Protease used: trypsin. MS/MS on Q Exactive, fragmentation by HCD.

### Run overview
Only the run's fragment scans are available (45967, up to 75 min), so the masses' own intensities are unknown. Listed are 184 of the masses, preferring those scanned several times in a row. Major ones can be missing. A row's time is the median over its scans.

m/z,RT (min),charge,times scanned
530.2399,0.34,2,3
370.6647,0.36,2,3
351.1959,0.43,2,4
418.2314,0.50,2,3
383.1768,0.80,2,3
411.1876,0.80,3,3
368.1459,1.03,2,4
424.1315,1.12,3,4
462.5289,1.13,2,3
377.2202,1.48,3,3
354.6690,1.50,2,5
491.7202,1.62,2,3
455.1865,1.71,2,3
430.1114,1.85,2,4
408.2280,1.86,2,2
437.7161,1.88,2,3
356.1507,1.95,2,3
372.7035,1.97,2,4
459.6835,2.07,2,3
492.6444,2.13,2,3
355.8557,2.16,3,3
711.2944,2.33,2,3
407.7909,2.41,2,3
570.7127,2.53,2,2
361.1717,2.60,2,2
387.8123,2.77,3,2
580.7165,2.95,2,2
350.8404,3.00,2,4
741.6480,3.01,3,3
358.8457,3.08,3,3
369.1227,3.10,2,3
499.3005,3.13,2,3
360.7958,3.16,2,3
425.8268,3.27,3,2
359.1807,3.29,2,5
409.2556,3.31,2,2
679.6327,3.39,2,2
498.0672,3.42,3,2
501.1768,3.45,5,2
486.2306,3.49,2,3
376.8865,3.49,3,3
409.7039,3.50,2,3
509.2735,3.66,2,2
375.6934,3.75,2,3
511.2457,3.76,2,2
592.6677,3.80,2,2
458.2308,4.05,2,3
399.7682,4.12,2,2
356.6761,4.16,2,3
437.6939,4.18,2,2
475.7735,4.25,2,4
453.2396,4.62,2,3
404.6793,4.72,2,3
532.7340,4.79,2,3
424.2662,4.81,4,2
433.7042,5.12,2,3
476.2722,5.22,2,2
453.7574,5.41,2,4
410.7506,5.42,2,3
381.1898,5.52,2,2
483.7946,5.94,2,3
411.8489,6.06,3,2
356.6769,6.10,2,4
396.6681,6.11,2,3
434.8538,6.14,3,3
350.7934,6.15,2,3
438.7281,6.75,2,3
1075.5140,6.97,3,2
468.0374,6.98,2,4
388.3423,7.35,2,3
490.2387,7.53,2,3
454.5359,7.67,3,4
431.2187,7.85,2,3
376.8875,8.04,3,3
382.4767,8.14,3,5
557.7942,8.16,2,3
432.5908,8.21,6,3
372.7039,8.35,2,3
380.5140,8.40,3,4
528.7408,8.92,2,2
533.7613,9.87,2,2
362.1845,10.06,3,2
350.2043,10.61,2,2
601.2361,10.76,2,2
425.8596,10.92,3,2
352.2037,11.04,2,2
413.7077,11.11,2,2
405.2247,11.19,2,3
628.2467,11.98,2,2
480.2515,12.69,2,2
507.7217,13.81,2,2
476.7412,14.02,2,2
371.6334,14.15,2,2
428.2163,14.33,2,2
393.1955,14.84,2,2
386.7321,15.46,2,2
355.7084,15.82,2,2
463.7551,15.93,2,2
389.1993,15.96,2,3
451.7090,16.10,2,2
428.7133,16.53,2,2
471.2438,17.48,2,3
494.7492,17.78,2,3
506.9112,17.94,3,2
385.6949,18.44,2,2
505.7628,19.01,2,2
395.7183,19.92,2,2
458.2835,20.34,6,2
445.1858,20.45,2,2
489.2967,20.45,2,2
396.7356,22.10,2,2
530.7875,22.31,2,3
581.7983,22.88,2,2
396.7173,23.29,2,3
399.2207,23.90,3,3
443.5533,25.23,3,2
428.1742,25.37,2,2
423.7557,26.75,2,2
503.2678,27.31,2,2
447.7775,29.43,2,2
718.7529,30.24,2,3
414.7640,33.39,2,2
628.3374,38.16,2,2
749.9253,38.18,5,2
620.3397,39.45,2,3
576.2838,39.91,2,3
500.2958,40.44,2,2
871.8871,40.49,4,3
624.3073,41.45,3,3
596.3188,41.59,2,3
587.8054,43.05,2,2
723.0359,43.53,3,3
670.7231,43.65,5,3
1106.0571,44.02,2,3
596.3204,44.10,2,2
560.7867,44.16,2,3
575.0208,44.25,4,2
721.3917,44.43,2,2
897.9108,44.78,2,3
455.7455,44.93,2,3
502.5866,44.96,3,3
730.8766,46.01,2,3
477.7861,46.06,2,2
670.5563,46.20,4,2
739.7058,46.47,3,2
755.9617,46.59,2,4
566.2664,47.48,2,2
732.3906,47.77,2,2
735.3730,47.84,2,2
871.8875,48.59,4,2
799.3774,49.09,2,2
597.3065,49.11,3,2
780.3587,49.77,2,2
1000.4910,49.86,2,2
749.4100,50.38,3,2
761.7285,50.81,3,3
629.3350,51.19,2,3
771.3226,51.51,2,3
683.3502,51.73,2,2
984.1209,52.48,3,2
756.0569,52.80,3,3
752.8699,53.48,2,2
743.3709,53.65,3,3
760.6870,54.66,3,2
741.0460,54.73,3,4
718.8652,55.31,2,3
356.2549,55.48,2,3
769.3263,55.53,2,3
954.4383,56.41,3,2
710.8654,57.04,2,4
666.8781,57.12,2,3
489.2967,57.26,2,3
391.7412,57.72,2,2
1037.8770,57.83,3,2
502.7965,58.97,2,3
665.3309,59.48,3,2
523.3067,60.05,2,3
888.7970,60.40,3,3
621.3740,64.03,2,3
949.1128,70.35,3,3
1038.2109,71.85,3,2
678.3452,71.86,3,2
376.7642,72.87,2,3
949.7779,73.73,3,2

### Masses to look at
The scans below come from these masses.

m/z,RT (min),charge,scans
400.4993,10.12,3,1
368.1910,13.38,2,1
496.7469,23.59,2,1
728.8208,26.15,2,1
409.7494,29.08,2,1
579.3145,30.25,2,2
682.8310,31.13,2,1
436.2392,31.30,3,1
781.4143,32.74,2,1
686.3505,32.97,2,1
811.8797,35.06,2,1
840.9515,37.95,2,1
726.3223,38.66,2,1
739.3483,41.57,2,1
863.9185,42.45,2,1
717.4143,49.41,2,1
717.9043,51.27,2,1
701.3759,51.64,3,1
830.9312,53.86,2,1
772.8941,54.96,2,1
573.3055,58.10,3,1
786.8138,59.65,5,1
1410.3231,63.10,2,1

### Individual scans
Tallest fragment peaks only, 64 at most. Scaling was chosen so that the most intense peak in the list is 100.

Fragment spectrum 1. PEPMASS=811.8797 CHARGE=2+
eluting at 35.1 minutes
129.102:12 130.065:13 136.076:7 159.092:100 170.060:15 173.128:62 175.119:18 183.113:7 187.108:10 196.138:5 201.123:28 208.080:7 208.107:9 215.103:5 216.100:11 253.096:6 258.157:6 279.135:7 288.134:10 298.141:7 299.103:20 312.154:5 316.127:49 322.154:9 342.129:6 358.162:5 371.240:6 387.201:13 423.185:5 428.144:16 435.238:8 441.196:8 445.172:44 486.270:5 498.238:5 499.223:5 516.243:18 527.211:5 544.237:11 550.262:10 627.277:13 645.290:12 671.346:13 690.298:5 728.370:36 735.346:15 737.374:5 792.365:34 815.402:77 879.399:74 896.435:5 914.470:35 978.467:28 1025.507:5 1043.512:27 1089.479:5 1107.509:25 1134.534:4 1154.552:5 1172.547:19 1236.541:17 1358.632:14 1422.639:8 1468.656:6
Assignments:
159.092	W immonium
815.402	y8-CH4SO+
879.399	y8+
173.128	a2+
316.127	int(WE)
445.172	int(WEE)
728.370	y7-CH4SO+
914.470	y9-CH4SO+
792.365	y7+
978.467	y9+
201.123	b2+
1043.512	y10-CH4SO+
1107.509	y10+
1172.547	y11-CH4SO+
516.243	b4+
175.119	y1+
1236.541	y11+
735.346	y6+
1358.632	y12-CH4SO+
671.346	y6-CH4SO+
627.277	b5-H2O+
387.201	b3+
645.290	b5+
544.237	int(VWEE)
187.108	int(VS)
288.134	int(WE-CO)
550.262	y4+
322.154	y2+
1422.639	y12+
435.238	y3+
183.113	b2-H2O+
371.240	y3-CH4SO+
258.157	y2-CH4SO+
498.238	b4-H2O+
486.270	y4-CH4SO+
358.162	int(EEV)
Putative IDs:
  TVWEEVSGGQDIM[+15.9949]R | 99%

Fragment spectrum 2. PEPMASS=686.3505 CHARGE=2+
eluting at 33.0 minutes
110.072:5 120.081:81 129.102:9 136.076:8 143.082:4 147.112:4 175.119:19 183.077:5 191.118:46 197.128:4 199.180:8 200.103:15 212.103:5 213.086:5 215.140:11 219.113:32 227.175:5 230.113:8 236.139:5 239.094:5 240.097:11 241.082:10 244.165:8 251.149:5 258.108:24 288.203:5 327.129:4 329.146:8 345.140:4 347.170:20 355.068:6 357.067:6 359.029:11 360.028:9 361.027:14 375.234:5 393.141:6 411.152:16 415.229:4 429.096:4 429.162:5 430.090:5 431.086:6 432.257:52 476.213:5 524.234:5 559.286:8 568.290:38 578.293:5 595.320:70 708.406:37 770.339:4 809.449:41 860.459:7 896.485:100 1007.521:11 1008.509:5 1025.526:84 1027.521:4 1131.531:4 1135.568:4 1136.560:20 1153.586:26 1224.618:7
Assignments:
896.485	y8+
1025.526	y9+
120.081	F immonium
595.320	y5+
432.257	y4+
191.118	a2+
809.449	y7+
568.290	y10-H2O++
708.406	y6+
219.113	b2+
1153.586	y10+
258.108	int(QE)
1136.560	y10-NH3+
347.170	b3+
175.119	y1+
200.103	int(AQ)
1007.521	y9-H2O+
215.140	int(TL)
240.097	int(QE-H2O)
230.113	int(QE-CO)
136.076	Y immonium
329.146	int(AQE)
1224.618	y11+
288.203	y2+
476.213	b4+
1008.509	y9-NH3+
375.234	y3+
578.293	y5-NH3+
1135.568	y10-H2O+
415.229	y4-NH3+
345.140	int(QES)
197.128	int(TL-H2O)
327.129	int(QES-H2O)
Putative IDs:
  FAQESTLYGSIR | 99%

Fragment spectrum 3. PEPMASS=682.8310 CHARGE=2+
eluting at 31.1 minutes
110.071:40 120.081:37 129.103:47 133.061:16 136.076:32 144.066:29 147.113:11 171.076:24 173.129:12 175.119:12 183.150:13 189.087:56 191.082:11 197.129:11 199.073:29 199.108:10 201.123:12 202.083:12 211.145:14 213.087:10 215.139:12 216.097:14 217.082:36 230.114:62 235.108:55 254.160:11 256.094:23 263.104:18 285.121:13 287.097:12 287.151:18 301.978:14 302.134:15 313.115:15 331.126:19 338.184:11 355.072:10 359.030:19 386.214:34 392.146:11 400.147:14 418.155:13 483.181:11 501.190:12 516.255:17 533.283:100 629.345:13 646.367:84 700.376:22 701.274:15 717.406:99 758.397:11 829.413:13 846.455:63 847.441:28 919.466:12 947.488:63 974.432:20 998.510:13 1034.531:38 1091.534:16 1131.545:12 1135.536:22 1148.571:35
Assignments:
533.283	y4+
717.406	y6+
646.367	y5+
846.455	y7+
947.488	y8+
230.114	y2+
189.087	a2+
1034.531	y9+
120.081	F immonium
217.082	b2+
1148.571	y11+
386.214	y3+
199.073	b2-H2O+
256.094	b3-H2O+
1135.536	b11+
700.376	y6-NH3+
331.126	b4+
516.255	y4-NH3+
1091.534	y10+
133.061	y1+
313.115	b4-H2O+
701.274	b8-H2O+
302.134	int(TEA)
216.097	int(TGG)
400.147	b5-H2O+
829.413	y7-NH3+
418.155	b5+
629.345	y5-NH3+
501.190	b6-H2O+
1131.545	y11-NH3+
202.083	int(GGS)
254.160	int(RP)
213.087	y2-NH3+
Putative IDs:
  DTGGSTEAIFRPN | 99%

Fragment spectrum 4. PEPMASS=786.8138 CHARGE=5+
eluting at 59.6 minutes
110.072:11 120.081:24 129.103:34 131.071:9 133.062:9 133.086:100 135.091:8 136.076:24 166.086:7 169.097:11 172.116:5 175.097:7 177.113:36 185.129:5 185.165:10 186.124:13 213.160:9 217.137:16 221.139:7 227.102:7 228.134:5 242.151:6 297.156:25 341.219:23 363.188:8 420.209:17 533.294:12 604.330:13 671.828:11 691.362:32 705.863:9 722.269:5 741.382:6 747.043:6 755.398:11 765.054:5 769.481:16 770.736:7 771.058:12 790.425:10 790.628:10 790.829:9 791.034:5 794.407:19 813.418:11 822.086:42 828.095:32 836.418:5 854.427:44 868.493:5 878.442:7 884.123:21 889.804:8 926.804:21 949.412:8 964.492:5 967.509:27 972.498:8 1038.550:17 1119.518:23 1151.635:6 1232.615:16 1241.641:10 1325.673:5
Assignments:
854.427	y8+
129.103	y1-H2O+
828.095	b24+++
691.362	y7+
967.509	y9+
297.156	int(PAQ)
136.076	Y immonium
120.081	b3-H2O++
926.804	b27+++
884.123	b26+++
794.407	b23+++
1038.550	y10+
420.209	y4+
1232.615	b24-H2O++
186.124	b2+
604.330	y6+
533.294	y5+
110.072	H immonium
755.398	b14++
169.097	b2-NH3+
1241.641	b24++
705.863	b13++
972.498	b18++
363.188	y3+
770.736	b22+++
878.442	b16-H2O++
242.151	int(QL)
1151.635	y11+
747.043	b21+++
836.418	y8-H2O+
185.129	int(LA)
964.492	b28+++
1325.673	b26++
Putative IDs:
  KGAQLTGDNFIQHVYTAVHGTAATPAQLALYSALGTDK picked at isotope +1 | 90%

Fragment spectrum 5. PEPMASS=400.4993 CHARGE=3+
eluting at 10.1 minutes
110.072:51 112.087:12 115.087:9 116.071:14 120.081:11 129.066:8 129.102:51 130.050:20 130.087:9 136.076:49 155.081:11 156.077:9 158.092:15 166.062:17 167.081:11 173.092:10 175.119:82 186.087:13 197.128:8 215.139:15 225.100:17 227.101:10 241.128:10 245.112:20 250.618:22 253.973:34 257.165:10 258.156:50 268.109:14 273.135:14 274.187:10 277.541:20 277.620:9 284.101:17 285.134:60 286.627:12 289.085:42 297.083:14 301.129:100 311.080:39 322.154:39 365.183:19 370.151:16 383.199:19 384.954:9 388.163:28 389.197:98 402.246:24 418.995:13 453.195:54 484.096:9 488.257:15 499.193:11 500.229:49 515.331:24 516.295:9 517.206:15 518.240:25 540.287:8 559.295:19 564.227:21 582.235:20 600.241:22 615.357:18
Assignments:
301.129	b2+
389.197	y3-CH4SO+
175.119	y1+
453.195	y3+
110.072	H immonium
258.156	y2-CH4SO+
136.076	Y immonium
322.154	y2+
388.163	b3+
518.240	y4-CH4SO+
600.241	b5-H2O+
564.227	y4-H2O+
582.235	y4+
370.151	b3-H2O+
158.092	y1-NH3+
517.206	b4+
273.135	a2+
112.087	R-NH3 immonium
499.193	b4-H2O+
227.101	y3++
Putative IDs:
  YHSETEMM[+15.9949]R | 90%
  YHSETEM[+15.9949]MR | 5%
These differ only in where the modification sits.

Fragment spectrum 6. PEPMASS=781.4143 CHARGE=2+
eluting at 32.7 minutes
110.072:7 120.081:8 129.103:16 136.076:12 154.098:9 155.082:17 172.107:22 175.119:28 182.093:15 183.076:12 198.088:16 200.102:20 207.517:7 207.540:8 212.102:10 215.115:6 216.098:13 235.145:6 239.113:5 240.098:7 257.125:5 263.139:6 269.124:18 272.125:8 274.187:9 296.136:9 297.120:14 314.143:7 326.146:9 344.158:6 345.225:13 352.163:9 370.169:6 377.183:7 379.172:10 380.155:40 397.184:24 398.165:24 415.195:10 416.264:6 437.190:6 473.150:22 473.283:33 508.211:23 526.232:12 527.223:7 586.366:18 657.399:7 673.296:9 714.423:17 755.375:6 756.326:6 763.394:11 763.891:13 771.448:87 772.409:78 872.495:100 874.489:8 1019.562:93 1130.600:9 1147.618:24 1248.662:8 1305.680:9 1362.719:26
Assignments:
872.495	y10+
1019.562	y11+
771.448	y9+
772.409	precursor-H2O++
473.283	y5+
175.119	y1+
1362.719	y15+
397.184	b5-H2O+
398.165	b5-NH3+
1147.618	y12+
172.107	a2+
200.102	b2+
586.366	y6+
714.423	y8+
198.088	int(GGT-H2O)
182.093	b2-H2O+
297.120	b4-NH3+
345.225	y3+
216.098	int(GGT)
526.232	b6-NH3+
183.076	b2-NH3+
415.195	b5+
673.296	b7-NH3+
296.136	b4-H2O+
274.187	y2+
1305.680	y14+
1130.600	y12-NH3+
120.081	F immonium
1248.662	y13+
657.399	y7+
240.098	b3-NH3+
314.143	b4+
377.183	int(TQF)
416.264	y4+
344.158	int(GGTQ)
239.113	b3-H2O+
257.125	b3+
Putative IDs:
  QAGGTQFTGGALGAAVR | 99%

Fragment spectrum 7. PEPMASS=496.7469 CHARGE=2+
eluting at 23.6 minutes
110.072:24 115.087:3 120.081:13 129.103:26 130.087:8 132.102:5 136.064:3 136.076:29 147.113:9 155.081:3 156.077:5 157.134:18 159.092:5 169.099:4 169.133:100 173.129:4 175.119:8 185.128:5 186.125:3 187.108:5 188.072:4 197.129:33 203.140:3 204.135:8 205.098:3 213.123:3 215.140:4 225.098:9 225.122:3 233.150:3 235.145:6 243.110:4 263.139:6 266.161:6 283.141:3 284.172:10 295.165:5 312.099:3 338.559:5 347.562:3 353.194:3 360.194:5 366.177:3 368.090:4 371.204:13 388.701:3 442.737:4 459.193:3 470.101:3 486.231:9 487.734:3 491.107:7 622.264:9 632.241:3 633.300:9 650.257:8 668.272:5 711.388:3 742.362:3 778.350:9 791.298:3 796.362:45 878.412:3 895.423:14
Assignments:
169.133	a2+
796.362	y6+
197.129	b2+
136.076	Y immonium
129.103	y1-H2O+
110.072	H immonium
895.423	y7+
371.204	y3+
120.081	F immonium
284.172	y2+
147.113	y1+
486.231	y4+
225.098	int(SH)
633.300	y5+
778.350	y6-H2O+
130.087	y1-NH3+
235.145	int(VY-CO)
263.139	int(VY)
266.161	y2-H2O+
360.194	b3+
878.412	y7-NH3+
353.194	y3-H2O+
Putative IDs:
  PVYFDSHK | 99%

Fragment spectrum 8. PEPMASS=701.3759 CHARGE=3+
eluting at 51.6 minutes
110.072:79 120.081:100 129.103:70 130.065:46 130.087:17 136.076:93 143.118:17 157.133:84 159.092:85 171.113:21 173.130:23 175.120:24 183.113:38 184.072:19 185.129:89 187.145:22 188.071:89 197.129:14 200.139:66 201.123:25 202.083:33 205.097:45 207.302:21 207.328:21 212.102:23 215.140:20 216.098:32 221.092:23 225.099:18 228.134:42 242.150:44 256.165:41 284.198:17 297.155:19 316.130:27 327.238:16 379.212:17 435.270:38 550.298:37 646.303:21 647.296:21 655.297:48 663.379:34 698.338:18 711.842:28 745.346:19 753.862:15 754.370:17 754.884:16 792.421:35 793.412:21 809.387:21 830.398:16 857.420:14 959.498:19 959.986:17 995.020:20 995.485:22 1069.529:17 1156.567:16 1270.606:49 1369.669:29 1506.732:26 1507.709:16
Assignments:
120.081	F immonium
136.076	Y immonium
185.129	b2+
157.133	a2+
110.072	H immonium
1270.606	y10+
242.150	int(LQ)
256.165	b3+
435.270	y3+
550.298	y4+
792.421	y6+
663.379	y5+
202.083	int(NS)
1369.669	y11+
711.842	b13-NH3++
1506.732	y12+
175.120	y1+
171.113	int(AV)
809.387	y13-NH3++
995.020	y17++
959.498	y16++
184.072	int(NS-H2O)
745.346	y12-NH3++
284.198	int(AVL)
754.370	y12++ M+1
143.118	int(AV-CO)
1069.529	y8+
1156.567	y9+
753.862	y12++
Putative IDs:
  IAAVLQHVNSNYEIDLFR | 99%

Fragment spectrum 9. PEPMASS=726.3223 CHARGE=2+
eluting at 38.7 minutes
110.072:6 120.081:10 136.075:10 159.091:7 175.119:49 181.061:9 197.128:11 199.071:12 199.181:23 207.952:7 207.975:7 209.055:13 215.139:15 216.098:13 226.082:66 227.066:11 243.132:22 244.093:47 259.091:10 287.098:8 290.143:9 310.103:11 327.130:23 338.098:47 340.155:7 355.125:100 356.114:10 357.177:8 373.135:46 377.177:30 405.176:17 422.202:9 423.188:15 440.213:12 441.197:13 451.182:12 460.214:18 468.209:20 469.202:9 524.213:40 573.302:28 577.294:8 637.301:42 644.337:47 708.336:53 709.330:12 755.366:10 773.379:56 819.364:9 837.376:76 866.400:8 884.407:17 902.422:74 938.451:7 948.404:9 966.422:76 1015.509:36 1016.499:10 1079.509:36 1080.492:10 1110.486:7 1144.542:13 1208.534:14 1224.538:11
Assignments:
355.125	b3-H2O+
966.422	y8+
837.376	y7+
902.422	y8-CH4SO+
226.082	b2-H2O+
773.379	y7-CH4SO+
708.336	y6+
175.119	y1+
244.093	b2+
644.337	y6-CH4SO+
373.135	b3+
637.301	y5+
524.213	y4+
1015.509	y9-CH4SO+
1079.509	y9+
377.177	y3+
573.302	y5-CH4SO+
243.132	int(EL)
468.209	b4-H2O+
460.214	y4-CH4SO+
215.139	int(EL-CO)
1208.534	y10+
216.098	a2+
1144.542	y10-CH4SO+
227.066	b2-NH3+
259.091	int(EE)
356.114	b3-NH3+
819.364	y7-H2O+
290.143	y2+
948.404	y8-H2O+
357.177	int(NEL)
Putative IDs:
  ENELEEALM[+15.9949]SDR | 99%

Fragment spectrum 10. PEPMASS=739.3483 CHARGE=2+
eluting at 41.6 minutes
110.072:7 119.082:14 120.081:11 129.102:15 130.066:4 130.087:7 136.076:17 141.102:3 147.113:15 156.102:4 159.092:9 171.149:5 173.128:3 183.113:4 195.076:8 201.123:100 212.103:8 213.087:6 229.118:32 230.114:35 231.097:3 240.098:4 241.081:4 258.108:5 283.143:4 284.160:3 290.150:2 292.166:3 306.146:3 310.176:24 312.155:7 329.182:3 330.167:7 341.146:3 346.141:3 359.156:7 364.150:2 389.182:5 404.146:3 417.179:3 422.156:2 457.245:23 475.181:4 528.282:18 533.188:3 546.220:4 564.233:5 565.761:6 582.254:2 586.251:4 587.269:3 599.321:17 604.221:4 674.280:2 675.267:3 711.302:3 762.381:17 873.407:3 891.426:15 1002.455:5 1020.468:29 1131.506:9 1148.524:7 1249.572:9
Assignments:
201.123	a2+
230.114	int(TQ)
229.118	b2+
1020.468	y8+
310.176	y2+
457.245	y3+
528.282	y4+
136.076	Y immonium
599.321	y5+
762.381	y6+
147.113	y1+
891.426	y7+
129.102	y1-H2O+
120.081	F immonium
1131.506	y9-NH3+
1249.572	y10+
212.103	int(TQ-H2O)
130.087	y1-NH3+
312.155	b3-H2O+
1148.524	y9+
330.167	b3+
359.156	int(TQE)
565.761	y9-H2O++
258.108	int(QE)
1002.455	y8-H2O+
240.098	int(QE-H2O)
404.146	int(EEY-H2O)
873.407	y7-H2O+
341.146	int(TQE-H2O)
292.166	y2-H2O+
587.269	b5+
306.146	int(YAA)
346.141	int(EYA-H2O)
364.150	int(EYA)
290.150	int(AAF)
422.156	int(EEY)
Putative IDs:
  DITQEEYAAFYK | 99%

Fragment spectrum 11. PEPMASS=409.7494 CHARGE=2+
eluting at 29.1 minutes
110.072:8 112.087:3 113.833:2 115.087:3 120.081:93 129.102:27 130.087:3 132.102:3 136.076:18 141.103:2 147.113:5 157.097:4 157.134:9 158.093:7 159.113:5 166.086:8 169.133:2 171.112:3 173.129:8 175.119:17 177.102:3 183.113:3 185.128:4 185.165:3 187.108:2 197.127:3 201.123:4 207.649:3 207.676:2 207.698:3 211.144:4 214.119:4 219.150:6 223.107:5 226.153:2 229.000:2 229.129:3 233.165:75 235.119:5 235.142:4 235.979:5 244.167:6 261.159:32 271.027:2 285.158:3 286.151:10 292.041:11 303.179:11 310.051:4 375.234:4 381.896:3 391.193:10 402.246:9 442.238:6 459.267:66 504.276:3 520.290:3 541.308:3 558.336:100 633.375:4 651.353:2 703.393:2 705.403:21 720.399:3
Assignments:
558.336	y6+
120.081	F immonium
233.165	a2+
459.267	y5+
261.159	b2+
129.102	int(VG-CO)
705.403	y7+
175.119	y1+
303.179	y3+
286.151	y3-NH3+
402.246	y4+
158.093	y1-NH3+
442.238	y5-NH3+
157.097	int(VG)
214.119	int(GVG)
112.087	R-NH3 immonium
229.129	y2-NH3+
285.158	int(GVGA)
541.308	y6-NH3+
Putative IDs:
  LFVGVGAR | 95%

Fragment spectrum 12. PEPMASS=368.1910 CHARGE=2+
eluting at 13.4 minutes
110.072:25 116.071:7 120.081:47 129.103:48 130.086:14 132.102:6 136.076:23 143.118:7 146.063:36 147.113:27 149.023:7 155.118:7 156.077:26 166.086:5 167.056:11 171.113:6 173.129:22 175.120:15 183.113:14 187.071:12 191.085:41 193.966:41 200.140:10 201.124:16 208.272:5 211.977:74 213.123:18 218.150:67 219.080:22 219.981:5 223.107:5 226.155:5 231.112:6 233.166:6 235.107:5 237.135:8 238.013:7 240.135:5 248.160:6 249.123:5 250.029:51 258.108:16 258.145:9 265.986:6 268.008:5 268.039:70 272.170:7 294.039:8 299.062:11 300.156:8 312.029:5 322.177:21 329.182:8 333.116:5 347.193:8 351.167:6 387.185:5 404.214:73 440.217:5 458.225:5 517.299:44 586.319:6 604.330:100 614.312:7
Assignments:
604.330	y6+
404.214	y4+
218.150	y2+
129.103	y1-H2O+
517.299	y5+
191.085	a2+
147.113	y1+
219.080	b2+
258.108	int(GEA)
201.124	y2-NH3+
130.086	y1-NH3+
200.140	y2-H2O+
258.145	int(SIG)
347.193	y3+
329.182	y3-H2O+
300.156	int(IGE)
586.319	y6-H2O+
240.135	int(SIG-H2O)
387.185	y4-NH3+
Putative IDs:
  MSIGEAK | 99%

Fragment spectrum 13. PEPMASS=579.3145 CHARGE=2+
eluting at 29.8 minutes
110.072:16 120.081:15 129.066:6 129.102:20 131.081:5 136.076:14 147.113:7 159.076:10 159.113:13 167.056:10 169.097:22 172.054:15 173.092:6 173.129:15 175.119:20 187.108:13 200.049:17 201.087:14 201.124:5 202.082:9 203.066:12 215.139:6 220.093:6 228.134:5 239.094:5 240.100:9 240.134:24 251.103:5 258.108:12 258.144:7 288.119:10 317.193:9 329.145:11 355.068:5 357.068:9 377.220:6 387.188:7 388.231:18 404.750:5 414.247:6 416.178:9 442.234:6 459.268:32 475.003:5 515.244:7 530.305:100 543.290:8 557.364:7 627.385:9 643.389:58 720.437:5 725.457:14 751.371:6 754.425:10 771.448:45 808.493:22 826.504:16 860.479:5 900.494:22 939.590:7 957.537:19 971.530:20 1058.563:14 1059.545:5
Assignments:
530.305	y6+
643.389	y7+
771.448	y8+
459.268	y5+
240.134	b3-H2O+
900.494	y9+
169.097	b2-H2O+
175.119	y1+
971.530	y10+
388.231	y4+
1058.563	y11+
201.087	int(AE)
187.108	b2+
159.113	a2+
258.108	int(EQ)
329.145	int(AEQ)
159.076	int(SA)
288.119	int(SAE)
754.425	y8-NH3+
317.193	y3+
416.178	int(SAEQ)
240.100	int(EQ-H2O)
515.244	b5+
387.188	b4+
258.144	b3+
173.092	int(AE-CO)
131.081	int(SA-CO)
Putative IDs:
  VSAEQIAAAAAR | 90%

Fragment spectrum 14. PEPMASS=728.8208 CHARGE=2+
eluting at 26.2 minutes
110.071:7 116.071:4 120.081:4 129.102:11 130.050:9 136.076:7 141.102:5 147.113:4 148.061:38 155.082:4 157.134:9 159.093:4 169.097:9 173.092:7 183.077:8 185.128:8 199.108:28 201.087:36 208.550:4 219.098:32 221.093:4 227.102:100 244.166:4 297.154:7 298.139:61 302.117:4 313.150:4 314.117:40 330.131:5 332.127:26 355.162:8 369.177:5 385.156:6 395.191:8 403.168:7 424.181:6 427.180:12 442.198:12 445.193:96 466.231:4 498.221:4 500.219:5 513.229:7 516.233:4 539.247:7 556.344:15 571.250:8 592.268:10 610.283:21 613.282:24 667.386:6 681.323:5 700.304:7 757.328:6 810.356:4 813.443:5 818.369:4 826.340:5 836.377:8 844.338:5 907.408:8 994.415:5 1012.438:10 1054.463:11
Assignments:
227.102	int(PE)
445.193	y4+
298.139	int(APE)
314.117	b3-H2O+
148.061	y1+
201.087	b2+
219.098	y2+
199.108	int(PE-CO)
332.127	b3+
613.282	y6+
427.180	y4-H2O+
1054.463	y11+
1012.438	b11+
169.097	int(AP)
130.050	y1-H2O+
355.162	int(PEAG)
395.191	int(PAPE)
183.077	b2-H2O+
173.092	a2+
403.168	b4+
700.304	b7+
539.247	int(PEAGSP)
385.156	b4-H2O+
757.328	b8+
369.177	int(APEA)
826.340	b9-H2O+
994.415	b11-H2O+
844.338	b9+
330.131	y3-H2O+
141.102	int(AP-CO)
500.219	b5+
466.231	int(PAPEA)
810.356	y9-H2O+
313.150	int(AGSP)
498.221	y5-H2O+
516.233	y5+
Putative IDs:
  EAMAPEAGSPAPEAE | 99%

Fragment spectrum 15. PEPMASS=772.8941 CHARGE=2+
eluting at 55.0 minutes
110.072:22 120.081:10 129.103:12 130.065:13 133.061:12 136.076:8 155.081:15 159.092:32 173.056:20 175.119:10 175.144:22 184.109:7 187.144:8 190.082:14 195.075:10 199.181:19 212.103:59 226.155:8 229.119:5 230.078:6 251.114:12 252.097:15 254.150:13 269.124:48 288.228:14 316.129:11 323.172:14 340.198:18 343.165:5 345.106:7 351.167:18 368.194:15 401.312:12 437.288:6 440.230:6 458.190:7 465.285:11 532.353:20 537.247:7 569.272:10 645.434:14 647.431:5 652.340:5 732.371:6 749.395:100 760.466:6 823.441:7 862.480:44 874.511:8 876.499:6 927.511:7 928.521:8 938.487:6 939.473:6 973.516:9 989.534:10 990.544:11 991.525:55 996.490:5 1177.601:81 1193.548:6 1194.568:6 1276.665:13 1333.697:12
Assignments:
749.395	y7+
1177.601	y10+
212.103	b2+
991.525	y9+
269.124	b3+
862.480	y8+
159.092	W immonium
351.167	b4-NH3+
340.198	a4+
368.194	b4+
252.097	b3-NH3+
155.081	int(PG)
1276.665	y11+
254.150	int(PGV)
1333.697	y12+
251.114	b3-H2O+
316.129	int(WE)
195.075	b2-NH3+
569.272	int(PGVWE)
120.081	F immonium
175.119	y1+
973.516	y9-H2O+
537.247	b5-NH3+
184.109	a2+
732.371	y7-NH3+
440.230	int(PGVW)
652.340	y6+
Putative IDs:
  NPGVWELPFGTTAR | 99%

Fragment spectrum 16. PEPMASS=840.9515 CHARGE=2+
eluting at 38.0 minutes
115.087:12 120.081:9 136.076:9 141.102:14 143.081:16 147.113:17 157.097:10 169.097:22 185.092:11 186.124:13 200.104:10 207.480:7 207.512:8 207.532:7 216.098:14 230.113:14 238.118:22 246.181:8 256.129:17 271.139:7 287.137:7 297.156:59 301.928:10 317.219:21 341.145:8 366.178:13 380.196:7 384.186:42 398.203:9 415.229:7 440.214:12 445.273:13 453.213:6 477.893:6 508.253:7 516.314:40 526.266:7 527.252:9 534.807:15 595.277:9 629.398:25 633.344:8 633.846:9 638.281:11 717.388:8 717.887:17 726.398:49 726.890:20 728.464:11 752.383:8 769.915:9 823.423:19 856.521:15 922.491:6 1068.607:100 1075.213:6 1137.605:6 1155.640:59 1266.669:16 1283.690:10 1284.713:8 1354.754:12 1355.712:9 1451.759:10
Assignments:
1068.607	y10+
1155.640	y11+
297.156	int(PAQ)
726.398	y14++
384.186	int(SPAQ)
516.314	y5+
629.398	y6+
169.097	int(PA)
238.118	int(ASP-H2O)
317.219	y3+
717.887	y14-NH3++
147.113	y1+
256.129	int(ASP)
143.081	b2+
1266.669	y12-NH3+
856.521	y8+
534.807	y10++
141.102	int(PA-CO)
216.098	int(QS)
230.113	b3+
445.273	y4+
115.087	a2+
1354.754	y13+
440.214	int(PDQV)
728.464	y7+
185.092	int(SP)
157.097	int(SP-CO)
200.104	int(AQ)
1283.690	y12+
633.846	y12-NH3++
595.277	b7-H2O+
398.203	b5+
769.915	y15++
246.181	y2+
633.344	y12-H2O++
717.388	y14-H2O++
341.145	int(PDQ)
271.139	int(AQA)
526.266	b6+
508.253	b6-H2O+
287.137	int(AQS)
380.196	b5-H2O+
Putative IDs:
  AASPAQSPDQVIAQAVK | 99%

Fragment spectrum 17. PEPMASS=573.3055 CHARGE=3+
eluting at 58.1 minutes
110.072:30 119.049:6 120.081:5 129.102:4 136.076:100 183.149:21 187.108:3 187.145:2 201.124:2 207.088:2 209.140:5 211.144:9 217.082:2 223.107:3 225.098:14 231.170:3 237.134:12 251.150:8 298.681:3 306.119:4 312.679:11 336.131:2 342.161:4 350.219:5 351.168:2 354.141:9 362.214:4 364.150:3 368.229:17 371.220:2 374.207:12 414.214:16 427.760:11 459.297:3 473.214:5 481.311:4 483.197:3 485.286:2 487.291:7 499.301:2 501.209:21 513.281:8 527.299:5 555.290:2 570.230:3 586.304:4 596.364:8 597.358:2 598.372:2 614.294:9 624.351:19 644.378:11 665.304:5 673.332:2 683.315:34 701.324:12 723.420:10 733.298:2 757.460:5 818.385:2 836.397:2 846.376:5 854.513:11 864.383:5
Assignments:
136.076	Y immonium
683.315	b6-H2O+
110.072	H immonium
501.209	b4+
183.149	int(PI-CO)
624.351	int(PIYLH)
368.229	y3+
414.214	int(YLH)
225.098	b2+
374.207	int(YPI)
237.134	int(HV)
701.324	b6+
644.378	y5+
854.513	y7+
427.760	y7++
723.420	int(PIYLHV)
211.144	int(PI)
614.294	b5+
354.141	b3+
513.281	int(YLHV)
251.150	int(LH)
487.291	int(PIYL)
209.140	int(HV-CO)
120.081	F immonium
527.299	int(IYLH)
846.376	b7-H2O+
473.214	a4+
757.460	y6+
864.383	b7+
350.219	y3-H2O+
342.161	b6-H2O++
481.311	y4+
364.150	int(SEF)
483.197	b4-H2O+
231.170	y2+
336.131	b3-H2O+
351.168	b6++
836.397	a7+
217.082	int(SE)
207.088	b2-H2O+
201.124	int(IS)
673.332	a6+
Putative IDs:
  HSEFISYPIYLHVL | 99%

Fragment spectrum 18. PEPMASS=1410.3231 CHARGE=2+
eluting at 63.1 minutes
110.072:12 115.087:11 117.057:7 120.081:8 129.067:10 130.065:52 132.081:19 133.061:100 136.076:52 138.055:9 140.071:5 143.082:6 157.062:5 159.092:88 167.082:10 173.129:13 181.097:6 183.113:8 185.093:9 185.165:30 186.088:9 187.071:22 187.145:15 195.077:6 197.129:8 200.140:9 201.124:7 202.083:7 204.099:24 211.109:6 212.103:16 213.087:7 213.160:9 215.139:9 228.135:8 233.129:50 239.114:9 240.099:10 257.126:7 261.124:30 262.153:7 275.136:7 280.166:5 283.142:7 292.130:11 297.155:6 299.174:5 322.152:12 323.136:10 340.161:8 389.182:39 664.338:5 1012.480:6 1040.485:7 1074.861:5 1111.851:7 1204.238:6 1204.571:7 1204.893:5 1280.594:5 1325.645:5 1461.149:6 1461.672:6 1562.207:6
Assignments: none
Putative IDs: unassigned

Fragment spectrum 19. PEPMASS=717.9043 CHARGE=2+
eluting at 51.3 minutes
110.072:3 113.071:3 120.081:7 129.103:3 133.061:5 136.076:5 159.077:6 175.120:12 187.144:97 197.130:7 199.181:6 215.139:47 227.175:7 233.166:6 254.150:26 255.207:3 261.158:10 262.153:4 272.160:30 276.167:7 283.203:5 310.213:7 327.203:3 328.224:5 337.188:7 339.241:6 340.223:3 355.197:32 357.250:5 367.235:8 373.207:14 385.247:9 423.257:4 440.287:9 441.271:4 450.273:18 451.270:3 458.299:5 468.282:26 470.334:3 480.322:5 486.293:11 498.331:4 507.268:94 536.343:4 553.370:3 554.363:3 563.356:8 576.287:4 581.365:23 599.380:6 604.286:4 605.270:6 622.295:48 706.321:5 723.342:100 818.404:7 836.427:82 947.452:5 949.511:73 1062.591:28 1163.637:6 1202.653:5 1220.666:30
Assignments:
723.342	y6+
187.144	a2+
507.268	y4+
836.427	y7+
949.511	y8+
622.295	y5+
215.139	b2+
355.197	b4-H2O+
272.160	b3+
1220.666	y11+
1062.591	y9+
254.150	b3-H2O+
468.282	b5-H2O+
581.365	b6-H2O+
373.207	b4+
175.120	y1+
486.293	b5+
385.247	int(LGTL)
310.213	int(TLL-H2O)
227.175	int(LL)
120.081	F immonium
197.130	b2-H2O+
159.077	int(GT)
199.181	int(LL-CO)
1163.637	y10+
599.380	b6+
605.270	y5-NH3+
458.299	a5+
706.321	y6-NH3+
328.224	int(TLL)
1202.653	y11-H2O+
Putative IDs:
  TLGTLLITN[+0.9840]GQFR | 99%

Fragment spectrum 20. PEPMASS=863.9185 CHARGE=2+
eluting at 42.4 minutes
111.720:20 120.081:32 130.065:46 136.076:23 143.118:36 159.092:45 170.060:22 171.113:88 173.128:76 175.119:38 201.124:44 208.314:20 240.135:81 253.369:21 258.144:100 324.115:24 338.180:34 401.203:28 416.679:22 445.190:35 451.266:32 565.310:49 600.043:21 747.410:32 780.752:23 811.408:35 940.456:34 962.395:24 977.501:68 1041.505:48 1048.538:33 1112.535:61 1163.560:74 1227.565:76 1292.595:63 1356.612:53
Assignments:
258.144	b3+
171.113	b2+
240.135	b3-H2O+
173.128	int(SL-CO)
1227.565	y10+
1163.560	y10-CH4SO+
977.501	y8-CH4SO+
1112.535	y9+
1356.612	y11+
565.310	y4+
1041.505	y8+
201.124	int(SL)
175.119	y1+
143.118	a2+
811.408	y6+
445.190	int(SLED)
338.180	y2+
940.456	y7+
1048.538	y9-CH4SO+
451.266	y3+
747.410	y6-CH4SO+
401.203	int(ASLE)
136.076	Y immonium
Putative IDs:
  VASLEDATEM[+15.9949]VNLYR | 99%

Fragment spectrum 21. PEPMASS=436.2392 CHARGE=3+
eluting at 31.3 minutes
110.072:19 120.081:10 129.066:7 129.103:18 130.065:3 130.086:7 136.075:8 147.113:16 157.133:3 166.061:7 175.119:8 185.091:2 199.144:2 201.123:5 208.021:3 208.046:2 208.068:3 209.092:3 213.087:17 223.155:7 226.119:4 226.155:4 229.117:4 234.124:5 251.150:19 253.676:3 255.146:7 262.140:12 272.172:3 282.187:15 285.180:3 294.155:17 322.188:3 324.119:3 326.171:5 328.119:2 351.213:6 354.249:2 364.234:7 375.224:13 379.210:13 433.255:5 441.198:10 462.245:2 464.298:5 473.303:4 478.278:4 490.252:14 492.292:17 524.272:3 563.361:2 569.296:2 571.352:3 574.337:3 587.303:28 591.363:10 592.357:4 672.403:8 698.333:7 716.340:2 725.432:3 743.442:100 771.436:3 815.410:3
Assignments:
587.303	y5+
110.072	H immonium
129.103	y1-H2O+
294.155	y5++
492.292	b5+
147.113	y1+
490.252	y4+
375.224	y3+
379.210	b4+
262.140	y2+
441.198	int(VEPD)
591.363	b6+
364.234	int(IHI)
129.066	b2+
130.086	y1-NH3+
698.333	y6-H2O+
351.213	a4+
464.298	a5+
326.171	int(VEP)
524.272	y9-H2O++
815.410	y7+
322.188	int(AIH)
716.340	y6+
569.296	y5-H2O+
Putative IDs:
  GAIHIVEPDLDK | 99%

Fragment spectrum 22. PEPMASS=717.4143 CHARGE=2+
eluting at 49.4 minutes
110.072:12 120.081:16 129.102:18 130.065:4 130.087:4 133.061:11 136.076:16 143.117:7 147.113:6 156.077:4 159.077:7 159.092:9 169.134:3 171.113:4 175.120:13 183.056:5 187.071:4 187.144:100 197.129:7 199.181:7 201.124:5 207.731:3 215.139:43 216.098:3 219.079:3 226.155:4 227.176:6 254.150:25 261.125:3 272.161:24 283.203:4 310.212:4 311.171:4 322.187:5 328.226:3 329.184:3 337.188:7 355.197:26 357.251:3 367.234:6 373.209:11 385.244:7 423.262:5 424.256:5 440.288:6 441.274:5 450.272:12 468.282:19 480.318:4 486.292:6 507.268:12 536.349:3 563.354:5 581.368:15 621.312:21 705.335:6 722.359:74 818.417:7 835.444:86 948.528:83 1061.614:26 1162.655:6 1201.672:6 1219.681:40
Against scan 19, this peptide measures about 0.98 Da lighter. Shared peaks include that scan's b2+, b3+, b4+, b5+, y1+ and y4+. Moved by the same mass: that scan's y5+ to 621.312, y6+ to 722.359, y7+ to 835.444, y8+ to 948.528, y9+ to 1061.614.
Assignments:
187.144	a2+
835.444	y7+
948.528	y8+
722.359	y6+
215.139	b2+
1219.681	y11+
355.197	b4-H2O+
1061.614	y9+
254.150	b3-H2O+
272.161	b3+
621.312	y5+
468.282	b5-H2O+
120.081	F immonium
581.368	b6-H2O+
175.120	y1+
507.268	y4+
373.209	b4+
385.244	int(LGTL)
197.129	b2-H2O+
143.117	int(LG-CO)
199.181	int(LL-CO)
159.077	int(GT)
818.417	y7-NH3+
705.335	y6-NH3+
1201.672	y11-H2O+
1162.655	y10+
486.292	b5+
227.176	int(LL)
322.187	y2+
310.212	int(TLL-H2O)
171.113	int(LG)
311.171	int(ITN-H2O)
328.226	int(TLL)
216.098	int(TN)
329.184	int(ITN)
Putative IDs:
  TLGTLLITNGQFR | 99%

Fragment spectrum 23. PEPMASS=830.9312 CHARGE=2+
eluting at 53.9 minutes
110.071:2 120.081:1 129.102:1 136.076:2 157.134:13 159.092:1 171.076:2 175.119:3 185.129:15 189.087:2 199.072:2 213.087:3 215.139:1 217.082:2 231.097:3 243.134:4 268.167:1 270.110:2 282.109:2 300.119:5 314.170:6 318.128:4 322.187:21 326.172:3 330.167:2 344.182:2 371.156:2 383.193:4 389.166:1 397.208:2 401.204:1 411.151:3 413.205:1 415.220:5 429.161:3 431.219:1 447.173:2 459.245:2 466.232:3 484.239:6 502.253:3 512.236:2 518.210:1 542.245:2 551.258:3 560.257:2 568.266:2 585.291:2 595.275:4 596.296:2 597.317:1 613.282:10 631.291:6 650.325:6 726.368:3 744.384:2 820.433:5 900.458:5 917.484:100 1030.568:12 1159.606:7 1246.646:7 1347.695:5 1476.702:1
Assignments:
917.484	y8+
322.187	y2+
185.129	b2+
157.134	a2+
1030.568	y9+
613.282	b6-H2O+
1246.646	y11+
1159.606	y10+
631.291	b6+
650.325	y5+
484.239	b5-H2O+
314.170	b3+
1347.695	y12+
820.433	y7+
300.119	int(ETS-H2O)
415.220	b4+
900.458	y8-NH3+
318.128	int(ETS)
243.134	int(LE)
213.087	int(ET-H2O)
231.097	int(ET)
326.172	int(LET-H2O)
726.368	b7-H2O+
551.258	y4+
502.253	b5+
175.119	y1+
344.182	int(LET)
459.245	y8++
447.173	int(ETSE)
330.167	int(SEI)
171.076	int(TS-H2O)
217.082	int(SE)
199.072	int(SE-H2O)
744.384	b7+
189.087	int(TS)
397.208	b4-H2O+
120.081	F immonium
268.167	int(IPG)
215.139	int(LE-CO)
Putative IDs:
  ALETSEIPGIVNDFR | 99%

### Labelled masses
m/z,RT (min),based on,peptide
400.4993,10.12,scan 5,YHSETEMM[+15.9949]R (site uncertain)
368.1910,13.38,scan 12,MSIGEAK
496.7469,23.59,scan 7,PVYFDSHK
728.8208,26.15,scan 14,EAMAPEAGSPAPEAE
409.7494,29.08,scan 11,LFVGVGAR
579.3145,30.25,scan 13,VSAEQIAAAAAR
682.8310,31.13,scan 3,DTGGSTEAIFRPN
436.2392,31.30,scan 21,GAIHIVEPDLDK
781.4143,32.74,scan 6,QAGGTQFTGGALGAAVR
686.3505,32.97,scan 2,FAQESTLYGSIR
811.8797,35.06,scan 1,TVWEEVSGGQDIM[+15.9949]R
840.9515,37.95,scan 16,AASPAQSPDQVIAQAVK
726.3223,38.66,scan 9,ENELEEALM[+15.9949]SDR
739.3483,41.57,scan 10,DITQEEYAAFYK
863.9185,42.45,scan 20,VASLEDATEM[+15.9949]VNLYR
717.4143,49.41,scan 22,TLGTLLITNGQFR
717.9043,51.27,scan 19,TLGTLLITN[+0.9840]GQFR
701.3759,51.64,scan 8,IAAVLQHVNSNYEIDLFR
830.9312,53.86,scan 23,ALETSEIPGIVNDFR
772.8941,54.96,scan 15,NPGVWELPFGTTAR
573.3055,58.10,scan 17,HSEFISYPIYLHVL
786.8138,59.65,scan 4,KGAQLTGDNFIQHVYTAVHGTAATPAQLALYSALGTDK picked at isotope +1
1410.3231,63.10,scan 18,unlabelled